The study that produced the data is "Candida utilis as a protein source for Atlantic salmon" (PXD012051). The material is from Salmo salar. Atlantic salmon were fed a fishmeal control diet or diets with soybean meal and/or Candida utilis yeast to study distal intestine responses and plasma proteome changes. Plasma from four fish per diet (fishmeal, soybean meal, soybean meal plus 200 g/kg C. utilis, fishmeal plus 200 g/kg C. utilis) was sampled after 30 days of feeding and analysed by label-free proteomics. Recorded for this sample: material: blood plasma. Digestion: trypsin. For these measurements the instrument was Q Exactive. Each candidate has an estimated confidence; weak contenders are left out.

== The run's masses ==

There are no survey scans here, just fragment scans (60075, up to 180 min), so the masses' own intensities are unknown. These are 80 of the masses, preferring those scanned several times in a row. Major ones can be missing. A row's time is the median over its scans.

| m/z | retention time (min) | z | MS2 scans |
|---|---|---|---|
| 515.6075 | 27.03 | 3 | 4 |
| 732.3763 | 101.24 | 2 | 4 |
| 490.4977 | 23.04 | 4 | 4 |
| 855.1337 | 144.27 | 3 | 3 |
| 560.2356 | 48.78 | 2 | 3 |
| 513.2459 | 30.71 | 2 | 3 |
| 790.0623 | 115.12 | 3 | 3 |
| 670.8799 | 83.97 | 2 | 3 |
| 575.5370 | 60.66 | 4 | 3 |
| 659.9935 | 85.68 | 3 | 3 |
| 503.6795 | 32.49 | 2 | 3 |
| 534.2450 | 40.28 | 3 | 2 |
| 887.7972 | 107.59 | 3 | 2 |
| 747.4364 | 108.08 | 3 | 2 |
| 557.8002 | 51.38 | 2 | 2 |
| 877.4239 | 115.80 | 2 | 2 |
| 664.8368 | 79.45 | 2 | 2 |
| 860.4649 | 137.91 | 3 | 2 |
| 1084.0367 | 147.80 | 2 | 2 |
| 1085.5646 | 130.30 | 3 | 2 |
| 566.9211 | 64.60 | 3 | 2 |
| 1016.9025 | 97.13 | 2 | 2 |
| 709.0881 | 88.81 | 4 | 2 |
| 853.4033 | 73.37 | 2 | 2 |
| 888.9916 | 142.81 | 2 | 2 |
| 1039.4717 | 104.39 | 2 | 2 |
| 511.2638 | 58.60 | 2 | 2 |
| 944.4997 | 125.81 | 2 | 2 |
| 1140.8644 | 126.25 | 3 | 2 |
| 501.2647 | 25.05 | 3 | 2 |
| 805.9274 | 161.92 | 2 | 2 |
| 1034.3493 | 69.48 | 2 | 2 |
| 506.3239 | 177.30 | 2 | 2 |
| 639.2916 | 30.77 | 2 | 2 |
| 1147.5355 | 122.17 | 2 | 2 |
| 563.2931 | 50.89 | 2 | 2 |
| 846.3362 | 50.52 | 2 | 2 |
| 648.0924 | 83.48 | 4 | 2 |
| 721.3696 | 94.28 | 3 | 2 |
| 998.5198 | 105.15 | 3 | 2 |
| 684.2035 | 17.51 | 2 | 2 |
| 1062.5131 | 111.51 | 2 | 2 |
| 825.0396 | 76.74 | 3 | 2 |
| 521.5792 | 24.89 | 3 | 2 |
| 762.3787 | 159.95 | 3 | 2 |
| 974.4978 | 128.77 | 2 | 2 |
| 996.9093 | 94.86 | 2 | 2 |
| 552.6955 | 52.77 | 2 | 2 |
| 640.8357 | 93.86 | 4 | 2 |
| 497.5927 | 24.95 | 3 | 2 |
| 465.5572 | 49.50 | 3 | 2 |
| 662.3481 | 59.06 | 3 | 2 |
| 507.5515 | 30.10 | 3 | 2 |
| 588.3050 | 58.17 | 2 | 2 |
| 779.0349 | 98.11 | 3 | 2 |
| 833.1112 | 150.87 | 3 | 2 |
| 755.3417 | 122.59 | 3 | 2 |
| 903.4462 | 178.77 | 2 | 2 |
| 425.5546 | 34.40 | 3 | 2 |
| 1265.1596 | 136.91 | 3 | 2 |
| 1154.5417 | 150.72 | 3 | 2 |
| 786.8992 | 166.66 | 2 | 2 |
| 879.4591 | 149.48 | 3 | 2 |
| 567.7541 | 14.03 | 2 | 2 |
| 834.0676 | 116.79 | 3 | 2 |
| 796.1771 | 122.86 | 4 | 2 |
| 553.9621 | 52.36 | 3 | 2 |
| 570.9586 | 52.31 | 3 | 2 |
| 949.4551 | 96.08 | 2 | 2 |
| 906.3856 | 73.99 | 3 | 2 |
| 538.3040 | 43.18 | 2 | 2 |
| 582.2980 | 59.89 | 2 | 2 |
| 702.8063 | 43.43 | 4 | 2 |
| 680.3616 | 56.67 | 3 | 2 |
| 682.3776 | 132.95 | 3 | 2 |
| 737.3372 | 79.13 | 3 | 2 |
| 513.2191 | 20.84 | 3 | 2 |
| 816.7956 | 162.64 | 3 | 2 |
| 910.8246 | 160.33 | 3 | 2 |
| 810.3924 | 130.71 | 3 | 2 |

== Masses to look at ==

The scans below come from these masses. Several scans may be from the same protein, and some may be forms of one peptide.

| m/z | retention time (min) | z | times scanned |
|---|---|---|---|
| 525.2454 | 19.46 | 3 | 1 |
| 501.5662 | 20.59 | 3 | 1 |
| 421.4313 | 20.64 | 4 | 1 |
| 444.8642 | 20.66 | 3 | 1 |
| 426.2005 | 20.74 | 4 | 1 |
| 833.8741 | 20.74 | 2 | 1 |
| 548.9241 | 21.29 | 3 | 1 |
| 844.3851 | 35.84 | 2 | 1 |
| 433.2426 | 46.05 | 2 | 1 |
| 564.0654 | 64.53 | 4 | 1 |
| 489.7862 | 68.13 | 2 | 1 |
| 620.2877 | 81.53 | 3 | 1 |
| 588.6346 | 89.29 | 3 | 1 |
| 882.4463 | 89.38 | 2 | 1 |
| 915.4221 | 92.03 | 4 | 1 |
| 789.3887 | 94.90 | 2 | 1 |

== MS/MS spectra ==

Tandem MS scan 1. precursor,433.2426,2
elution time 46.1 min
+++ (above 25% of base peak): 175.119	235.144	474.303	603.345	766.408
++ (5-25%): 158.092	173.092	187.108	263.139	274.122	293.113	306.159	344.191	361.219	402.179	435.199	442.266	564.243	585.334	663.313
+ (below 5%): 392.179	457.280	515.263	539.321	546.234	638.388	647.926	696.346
Peak assignments: 158.092 y(1)-NH3 | 175.119 y(1) | 187.108 internal SV | 235.144 a(2) | 263.139 b(2) | 293.113 internal YE | 344.191 y(3)-NH3 | 361.219 y(3) | 392.179 b(3) | 457.280 y(4)-NH3 | 474.303 y(4) | 585.334 y(5)-H2O | 603.345 y(5) | 766.408 y(6)
Putative IDs:
- VYEISVR (0.99)

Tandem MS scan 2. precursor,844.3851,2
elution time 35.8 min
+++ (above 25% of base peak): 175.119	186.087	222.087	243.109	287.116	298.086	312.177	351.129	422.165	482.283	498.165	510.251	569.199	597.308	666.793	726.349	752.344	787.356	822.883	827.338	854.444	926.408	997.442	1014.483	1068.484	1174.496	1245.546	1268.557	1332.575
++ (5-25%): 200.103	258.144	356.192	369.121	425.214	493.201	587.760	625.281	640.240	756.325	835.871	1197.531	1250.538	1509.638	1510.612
Peak assignments: 175.119 y(1) | 186.087 b(2) | 243.109 b(3) | 258.144 internal KE | 312.177 y(2) | 356.192 b(4) | 425.214 b(5)-H2O | 482.283 y(4) | 587.760 y(9)++ | 597.308 y(5) | 666.793 y(11)++ | 726.349 y(6) | 787.356 y(14)++ | 835.871 prec-NH3++ | 854.444 y(7) | 997.442 y(8)-NH3 | 1014.483 y(8) | 1174.496 y(9) | 1245.546 y(10) | 1332.575 y(11)
Putative IDs:
- (+43.01)-AAGLSAC(+57.02)C(+57.02)KEDAVHR (0.90)

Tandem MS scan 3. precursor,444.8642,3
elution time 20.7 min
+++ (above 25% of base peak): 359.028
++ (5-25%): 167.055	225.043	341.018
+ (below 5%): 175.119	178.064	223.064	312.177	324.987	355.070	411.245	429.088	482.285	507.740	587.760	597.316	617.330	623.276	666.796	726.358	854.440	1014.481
Compared with scan 2, the neutral mass is about 355.18 Da lighter. Shared peaks include that scan's y(1), y(2), y(4), y(5), y(6), y(7), y(8) and y(9)++.
Peak assignments: 175.119 y(1) | 312.177 y(2) | 411.245 y(3) | 482.285 y(4) | 507.740 y(8)++ | 587.760 y(9)++ | 597.316 y(5) | 623.276 y(10)++ | 666.796 prec++ | 726.358 y(6) | 854.440 y(7) | 1014.481 y(8)
Putative IDs:
- SAC(+57.02)C(+57.02)KEDAVHR (0.99)

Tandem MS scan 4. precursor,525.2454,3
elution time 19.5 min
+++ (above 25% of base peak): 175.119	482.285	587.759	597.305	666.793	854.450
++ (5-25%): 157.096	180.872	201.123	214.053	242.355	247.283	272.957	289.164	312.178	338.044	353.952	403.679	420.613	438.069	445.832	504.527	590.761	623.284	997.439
Against scan 3, the neutral mass is about 241.14 Da heavier. Shared peaks include that scan's y(1), y(2), y(4), y(5), y(7), y(9)++ and y(10)++.
Peak assignments: 175.119 y(1) | 201.123 internal LS | 312.178 y(2) | 482.285 y(4) | 587.759 y(9)++ | 597.305 y(5) | 623.284 y(10)++ | 666.793 y(11)++ | 854.450 y(7)
Putative IDs:
- AGLSAC(+57.02)C(+57.02)KEDAVHR (0.99)

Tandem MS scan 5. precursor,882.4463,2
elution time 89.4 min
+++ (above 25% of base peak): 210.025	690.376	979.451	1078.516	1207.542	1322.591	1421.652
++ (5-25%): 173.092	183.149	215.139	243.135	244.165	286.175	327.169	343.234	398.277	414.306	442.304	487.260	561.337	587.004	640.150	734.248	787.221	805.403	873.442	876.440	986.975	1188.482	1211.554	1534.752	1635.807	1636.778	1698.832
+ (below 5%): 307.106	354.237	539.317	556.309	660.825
Peak assignments: 215.139 internal TL | 343.234 b(3) | 414.306 a(4) | 442.304 b(4) | 539.317 b(5)-H2O | 561.337 y(5) | 690.376 y(6) | 805.403 y(7) | 873.442 prec-H2O++ | 876.440 y(8) | 979.451 y(9) | 1078.516 y(10) | 1207.542 y(11) | 1322.591 y(12) | 1421.652 y(13) | 1534.752 y(14) | 1635.807 y(15)
Putative IDs:
- KTLVDEVCADESVLSR (0.99)

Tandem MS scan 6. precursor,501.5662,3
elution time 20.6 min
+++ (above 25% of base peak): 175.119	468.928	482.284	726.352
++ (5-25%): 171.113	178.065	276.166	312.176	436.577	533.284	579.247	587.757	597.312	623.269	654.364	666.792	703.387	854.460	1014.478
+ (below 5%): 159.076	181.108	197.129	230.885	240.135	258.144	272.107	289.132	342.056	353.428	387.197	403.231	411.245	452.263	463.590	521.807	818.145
Compared with scan 4, the neutral mass is about 71.04 Da lighter. The peaks in common include scan 4's y(1), y(2), y(4), y(5), y(9)++, y(10)++ and y(11)++.
Peak assignments: 159.076 internal SA | 171.113 b(2) | 175.119 y(1) | 240.135 b(3)-H2O | 258.144 b(3) | 289.132 internal C(+57.02)K | 312.176 y(2) | 411.245 y(3) | 482.284 y(4) | 579.247 y(9)-NH3++ | 587.757 y(9)++ | 597.312 y(5) | 623.269 y(10)++ | 666.792 y(11)++ | 726.352 y(6) | 1014.478 y(8)
Putative IDs:
- GLSAC(+57.02)C(+57.02)KEDAVHR (0.99)

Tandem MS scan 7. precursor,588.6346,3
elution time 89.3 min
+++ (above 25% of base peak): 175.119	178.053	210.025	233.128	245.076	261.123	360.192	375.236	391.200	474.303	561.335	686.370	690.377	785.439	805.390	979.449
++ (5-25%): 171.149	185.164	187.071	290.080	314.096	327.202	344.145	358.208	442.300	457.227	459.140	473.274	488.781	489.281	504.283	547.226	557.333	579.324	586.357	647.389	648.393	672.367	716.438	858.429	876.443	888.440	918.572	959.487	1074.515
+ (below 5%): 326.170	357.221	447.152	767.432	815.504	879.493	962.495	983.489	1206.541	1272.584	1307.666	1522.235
The same neutral mass as scan 5, at another charge and at about the same time. The peaks in common include that scan's b(4), y(5), y(6), y(8) and y(9).
Peak assignments: 175.119 y(1) | 187.071 internal AD | 245.076 internal DE | 290.080 internal CAD | 344.145 internal VDE | 357.221 y(3)-H2O | 358.208 y(3)-NH3 | 375.236 y(3) | 442.300 b(4) | 447.152 internal DEVC | 457.227 internal LVDE | 474.303 y(4) | 557.333 b(5) | 561.335 y(5) | 672.367 y(6)-H2O | 686.370 b(6) | 690.377 y(6) | 767.432 b(7)-H2O | 785.439 b(7) | 858.429 y(8)-H2O | 876.443 y(8) | 959.487 b(9) | 979.449 y(9) | 1074.515 b(10) | 1272.584 b(12)-H2O
Putative IDs:
- KTLVDEVCADESVLSR (0.99)

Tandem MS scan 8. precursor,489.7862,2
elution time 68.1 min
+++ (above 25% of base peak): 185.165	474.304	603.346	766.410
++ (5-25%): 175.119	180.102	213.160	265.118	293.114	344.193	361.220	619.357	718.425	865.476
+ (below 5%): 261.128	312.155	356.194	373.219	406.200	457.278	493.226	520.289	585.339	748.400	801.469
Against scan 1, this peptide measures about 113.09 Da heavier. The peaks in common include scan 1's y(1), y(3), y(4), y(5) and y(6).
Peak assignments: 175.119 y(1) | 185.165 a(2) | 213.160 b(2) | 265.118 internal YE-CO | 293.114 internal YE | 344.193 y(3)-NH3 | 361.220 y(3) | 406.200 internal YEI | 457.278 y(4)-NH3 | 474.304 y(4) | 493.226 internal YEIS | 585.339 y(5)-H2O | 603.346 y(5) | 748.400 y(6)-H2O | 766.410 y(6) | 865.476 y(7)
Putative IDs:
- LVYEISVR (0.99)

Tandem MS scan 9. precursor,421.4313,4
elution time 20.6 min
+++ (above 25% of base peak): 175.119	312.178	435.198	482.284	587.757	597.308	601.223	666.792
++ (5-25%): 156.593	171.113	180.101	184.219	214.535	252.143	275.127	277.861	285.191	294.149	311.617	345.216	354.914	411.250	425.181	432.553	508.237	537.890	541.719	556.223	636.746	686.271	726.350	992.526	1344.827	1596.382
Peak assignments: no ion series assigned
Putative IDs: none found

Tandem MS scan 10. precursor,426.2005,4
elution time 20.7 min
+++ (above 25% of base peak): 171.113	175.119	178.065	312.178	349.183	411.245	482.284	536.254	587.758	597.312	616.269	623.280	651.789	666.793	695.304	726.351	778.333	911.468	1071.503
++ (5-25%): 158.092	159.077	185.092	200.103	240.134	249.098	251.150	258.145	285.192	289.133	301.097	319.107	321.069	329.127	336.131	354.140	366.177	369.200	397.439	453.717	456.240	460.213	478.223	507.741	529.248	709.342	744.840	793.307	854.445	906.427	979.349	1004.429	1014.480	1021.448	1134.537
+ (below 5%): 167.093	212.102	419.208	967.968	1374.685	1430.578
Against scan 2, the neutral mass is about 14.02 Da heavier. The peaks in common include that scan's y(1), y(2), y(4), y(5) and y(6). Shifted by that mass: that scan's b(2) to 200.103 (b(3) here).
Peak assignments: 158.092 y(1)-NH3 | 159.077 internal SA | 171.113 internal GL | 175.119 y(1) | 200.103 b(3) | 240.134 internal GLS-H2O | 258.145 internal GLS | 301.097 internal SAC(+57.02)-H2O | 312.178 y(2) | 319.107 internal SAC(+57.02) | 321.069 internal C(+57.02)C(+57.02) | 411.245 y(3) | 456.240 y(7)++ | 482.284 y(4) | 536.254 y(8)++ | 597.312 y(5) | 616.269 y(9)++ | 651.789 y(10)++ | 695.304 y(11)++ | 726.351 y(6) | 911.468 y(7) | 1071.503 y(8)
Putative IDs:
- AAGLSAC(+57.02)C(+57.02)K(+57.02)EDAVHR (0.75)

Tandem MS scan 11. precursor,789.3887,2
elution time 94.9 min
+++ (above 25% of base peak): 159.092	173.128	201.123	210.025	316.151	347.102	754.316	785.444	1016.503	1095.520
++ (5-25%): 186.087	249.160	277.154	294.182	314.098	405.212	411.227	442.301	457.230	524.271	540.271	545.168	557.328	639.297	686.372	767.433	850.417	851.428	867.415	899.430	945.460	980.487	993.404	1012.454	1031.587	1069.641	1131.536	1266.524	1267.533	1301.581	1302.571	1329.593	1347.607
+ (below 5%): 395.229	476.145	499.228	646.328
Relative to scan 7, this peptide measures about 186.12 Da lighter. Recurring here: scan 7's b(4), b(5), b(6) and b(7).
Peak assignments: 316.151 internal ESV | 347.102 internal C(+57.02)AD | 442.301 b(4) | 457.230 internal LVDE | 476.145 internal C(+57.02)ADE | 557.328 b(5) | 686.372 b(6) | 767.433 b(7)-H2O | 785.444 b(7) | 945.460 b(8) | 1016.503 b(9) | 1131.536 b(10) | 1329.593 b(12)-H2O | 1347.607 b(12)
Putative IDs:
- KTLVDEVC(+57.02)ADESVL (0.99)

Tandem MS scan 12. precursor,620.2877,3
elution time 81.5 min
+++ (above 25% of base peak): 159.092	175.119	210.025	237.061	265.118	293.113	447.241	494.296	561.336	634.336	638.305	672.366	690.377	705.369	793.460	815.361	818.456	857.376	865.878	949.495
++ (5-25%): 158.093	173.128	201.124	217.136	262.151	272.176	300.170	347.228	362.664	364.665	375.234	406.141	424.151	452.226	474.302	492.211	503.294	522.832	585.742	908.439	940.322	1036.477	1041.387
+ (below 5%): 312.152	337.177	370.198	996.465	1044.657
Compared with scan 7, this peptide measures about 94.96 Da heavier. Recurring here: scan 7's y(1), y(3), y(4), y(5) and y(6).
Peak assignments: 158.093 y(1)-NH3 | 175.119 y(1) | 262.151 y(2) | 337.177 y(6)-NH3++ | 362.664 b(6)++ | 375.234 y(3) | 474.302 y(4) | 492.211 b(8)++ | 561.336 y(5) | 672.366 y(6)-H2O | 690.377 y(6) | 815.361 y(14)++ | 857.376 y(15)-NH3++ | 865.878 y(15)++ | 1036.477 y(9)
Putative IDs:
- KTLVDEVC(+57.02)ADESVLSR, carrying a calcium ion in place of two protons (+37.947 Da) at an undetermined site (0.90)

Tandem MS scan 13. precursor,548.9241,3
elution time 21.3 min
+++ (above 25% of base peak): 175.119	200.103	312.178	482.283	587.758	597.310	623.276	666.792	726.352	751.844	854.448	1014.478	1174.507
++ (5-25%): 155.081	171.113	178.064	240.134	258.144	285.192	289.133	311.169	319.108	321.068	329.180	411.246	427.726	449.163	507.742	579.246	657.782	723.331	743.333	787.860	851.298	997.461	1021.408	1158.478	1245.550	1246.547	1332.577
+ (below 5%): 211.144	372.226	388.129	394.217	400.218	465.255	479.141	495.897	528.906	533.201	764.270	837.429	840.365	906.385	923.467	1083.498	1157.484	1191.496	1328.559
Compared with scan 2, this peptide measures about 43.01 Da lighter. The peaks in common include that scan's y(6), y(7), y(8), y(9), y(9)++, y(10), y(11) and y(11)++. Shifted by that mass: scan 2's b(3) to 200.103.
Peak assignments: 171.113 internal GL | 175.119 y(1) | 200.103 b(3) | 240.134 internal KE-H2O | 258.144 internal KE | 289.133 internal C(+57.02)K | 312.178 y(2) | 319.108 internal SAC(+57.02) | 321.068 internal C(+57.02)C(+57.02) | 329.180 internal AGLS | 372.226 a(5) | 394.217 y(3)-NH3 | 400.218 b(5) | 411.246 y(3) | 427.726 y(7)++ | 449.163 internal C(+57.02)C(+57.02)K | 465.255 y(4)-NH3 | 479.141 internal SAC(+57.02)C(+57.02) | 482.283 y(4) | 507.742 y(8)++ | 533.201 internal C(+57.02)KED | 579.246 y(9)-NH3++ | 587.758 y(9)++ | 597.310 y(5) | 623.276 y(10)++ | 657.782 y(11)-H2O++ | 666.792 y(11)++ | 723.331 y(12)++ | 726.352 y(6) | 743.333 y(13)-NH3++ | 751.844 y(13)++ | 854.448 y(7) | 1014.478 y(8) | 1157.484 y(9)-NH3 | 1174.507 y(9) | 1245.550 y(10) | 1246.547 y(10) 13C | 1332.577 y(11)
Putative IDs:
- AAGLSAC(+57.02)C(+57.02)KEDAVHR (0.99)

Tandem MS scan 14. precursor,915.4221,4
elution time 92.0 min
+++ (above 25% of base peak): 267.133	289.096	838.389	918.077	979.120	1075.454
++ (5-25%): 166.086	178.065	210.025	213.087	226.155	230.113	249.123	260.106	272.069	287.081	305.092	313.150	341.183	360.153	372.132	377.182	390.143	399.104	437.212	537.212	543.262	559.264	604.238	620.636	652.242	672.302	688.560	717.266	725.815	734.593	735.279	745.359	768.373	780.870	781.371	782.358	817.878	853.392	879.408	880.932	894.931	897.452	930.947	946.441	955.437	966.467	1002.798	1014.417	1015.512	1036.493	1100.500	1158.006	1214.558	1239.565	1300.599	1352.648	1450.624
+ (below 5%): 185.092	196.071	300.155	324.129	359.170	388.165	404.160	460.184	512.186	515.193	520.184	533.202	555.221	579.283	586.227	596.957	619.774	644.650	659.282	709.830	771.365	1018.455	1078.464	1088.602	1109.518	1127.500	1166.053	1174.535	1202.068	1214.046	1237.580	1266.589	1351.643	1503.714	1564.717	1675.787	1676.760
Peak assignments: 166.086 y(1) | 249.123 y(2)-H2O | 267.133 y(2) | 287.081 b(3)-H2O | 300.155 internal VEA | 305.092 b(3) | 324.129 internal HAD | 341.183 internal KPD | 372.132 internal C(+57.02)QT-H2O | 377.182 y(3)-H2O | 388.165 internal VC(+57.02)Q | 390.143 internal C(+57.02)QT | 404.160 b(4) | 437.212 internal DIHA | 460.184 internal C(+57.02)VEA | 515.193 b(5)-H2O | 533.202 b(5) | 537.212 y(4)-H2O | 555.221 y(4) | 586.227 b(6)-H2O | 604.238 b(6) | 717.266 b(7)-H2O | 735.279 b(7) | 879.408 y(31)++++ | 1018.455 b(19)++ | 1075.454 b(10) | 1214.046 b(22)++ | 1214.558 y(11)-H2O | 1300.599 b(12)
Putative IDs:
- GSC(+57.02)VEAMKPDPKPDGLSEHYDIHADIAAVC(+57.02)QTF (0.90)

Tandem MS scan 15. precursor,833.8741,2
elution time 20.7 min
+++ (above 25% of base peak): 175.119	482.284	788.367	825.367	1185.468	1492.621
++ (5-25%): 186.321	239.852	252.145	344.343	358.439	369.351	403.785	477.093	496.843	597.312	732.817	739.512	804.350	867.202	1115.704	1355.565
Peak assignments: 175.119 y(1) | 482.284 y(4) | 597.312 y(5) | 825.367 prec-NH3++ | 1185.468 b(11) | 1355.565 b(13) | 1492.621 b(14)
Putative IDs:
- AAGLSAC(+57.02)C(+57.02)KEDAVHR, carrying a sodium ion in place of a proton (+21.982 Da) at an undetermined site (0.40)

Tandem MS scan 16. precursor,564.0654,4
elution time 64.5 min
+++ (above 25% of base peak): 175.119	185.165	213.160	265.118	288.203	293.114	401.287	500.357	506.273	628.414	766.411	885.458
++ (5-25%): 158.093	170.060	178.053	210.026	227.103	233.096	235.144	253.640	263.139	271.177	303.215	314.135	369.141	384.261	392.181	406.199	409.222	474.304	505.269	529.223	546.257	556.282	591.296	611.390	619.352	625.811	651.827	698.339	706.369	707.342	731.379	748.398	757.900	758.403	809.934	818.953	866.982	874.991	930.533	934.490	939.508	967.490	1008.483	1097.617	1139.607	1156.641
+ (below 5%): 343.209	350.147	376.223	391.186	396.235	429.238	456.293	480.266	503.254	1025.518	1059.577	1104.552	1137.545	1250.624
Peak assignments: 158.093 y(1)-NH3 | 175.119 y(1) | 185.165 a(2) | 213.160 b(2) | 227.103 internal PE | 235.144 internal VY-CO | 263.139 internal VY | 265.118 internal YE-CO | 271.177 y(2)-NH3 | 288.203 y(2) | 293.114 internal YE | 314.135 internal PES | 343.209 internal SVR | 376.223 b(3) | 384.261 y(3)-NH3 | 392.181 internal VYE | 401.287 y(3) | 406.199 internal YEI | 429.238 internal EISV | 456.293 internal ISVR | 480.266 internal SVRH | 500.357 y(4) | 505.269 b(4) | 529.223 internal PESSQ | 611.390 y(5)-NH3 | 628.414 y(5) | 766.411 y(13)-NH3++ | 809.934 y(14)-NH3++ | 874.991 y(15)++ | 930.533 y(8) | 939.508 y(16)++ | 1059.577 y(9) | 1097.617 b(9) | 1139.607 y(10)-NH3 | 1156.641 y(10)
Putative IDs:
- LVYEISVRHPESSQQVILR (0.99)

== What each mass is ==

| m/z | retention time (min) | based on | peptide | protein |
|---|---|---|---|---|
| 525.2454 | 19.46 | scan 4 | AGLSAC(+57.02)C(+57.02)KEDAVHR | alb1 (or a close relative) |
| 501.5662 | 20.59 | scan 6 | GLSAC(+57.02)C(+57.02)KEDAVHR | alb1 (or a close relative) |
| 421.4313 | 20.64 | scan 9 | unknown | - |
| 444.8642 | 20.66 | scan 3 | SAC(+57.02)C(+57.02)KEDAVHR | alb1 (or a close relative) |
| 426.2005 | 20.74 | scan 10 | AAGLSAC(+57.02)C(+57.02)K(+57.02)EDAVHR (uncertain) | alb1 (or a close relative), if the peptide is right |
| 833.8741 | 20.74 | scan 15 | AAGLSAC(+57.02)C(+57.02)KEDAVHR and a sodium ion in place of a proton (+21.982 Da), position not fixed by the fragments (only a guess) | alb1 (or a close relative), if the peptide is right |
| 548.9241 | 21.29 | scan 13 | AAGLSAC(+57.02)C(+57.02)KEDAVHR | alb1 (or a close relative) |
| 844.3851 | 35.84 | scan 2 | (+43.01)-AAGLSAC(+57.02)C(+57.02)KEDAVHR | alb1 (or a close relative) |
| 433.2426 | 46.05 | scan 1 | VYEISVR | alb1 (or a close relative) |
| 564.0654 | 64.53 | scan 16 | LVYEISVRHPESSQQVILR | alb1 (or a close relative) |
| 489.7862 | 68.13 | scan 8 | LVYEISVR | alb1 (or a close relative) |
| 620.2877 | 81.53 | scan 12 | KTLVDEVC(+57.02)ADESVLSR plus a calcium ion in place of two protons (+37.947 Da), site not determined | alb1 (or a close relative) |
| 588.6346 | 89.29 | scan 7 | KTLVDEVCADESVLSR | alb1 (or a close relative) |
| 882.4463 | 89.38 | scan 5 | KTLVDEVCADESVLSR | alb1 (or a close relative) |
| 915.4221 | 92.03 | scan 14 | GSC(+57.02)VEAMKPDPKPDGLSEHYDIHADIAAVC(+57.02)QTF | alb1 |
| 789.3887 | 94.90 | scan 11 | KTLVDEVC(+57.02)ADESVL | alb1 (or a close relative) |

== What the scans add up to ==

- Scans 1, 2, 3, 4, 5, 6, 7, 8, 11, 12, 13, 14 and 16: 10 peptides of Albumin 1 (alb1, P21848). These scans cover residues 276-339 and 350-368 of its 608 residues. 9 of the peptides could also come from a close relative. Scans 10 and 15 may belong here too.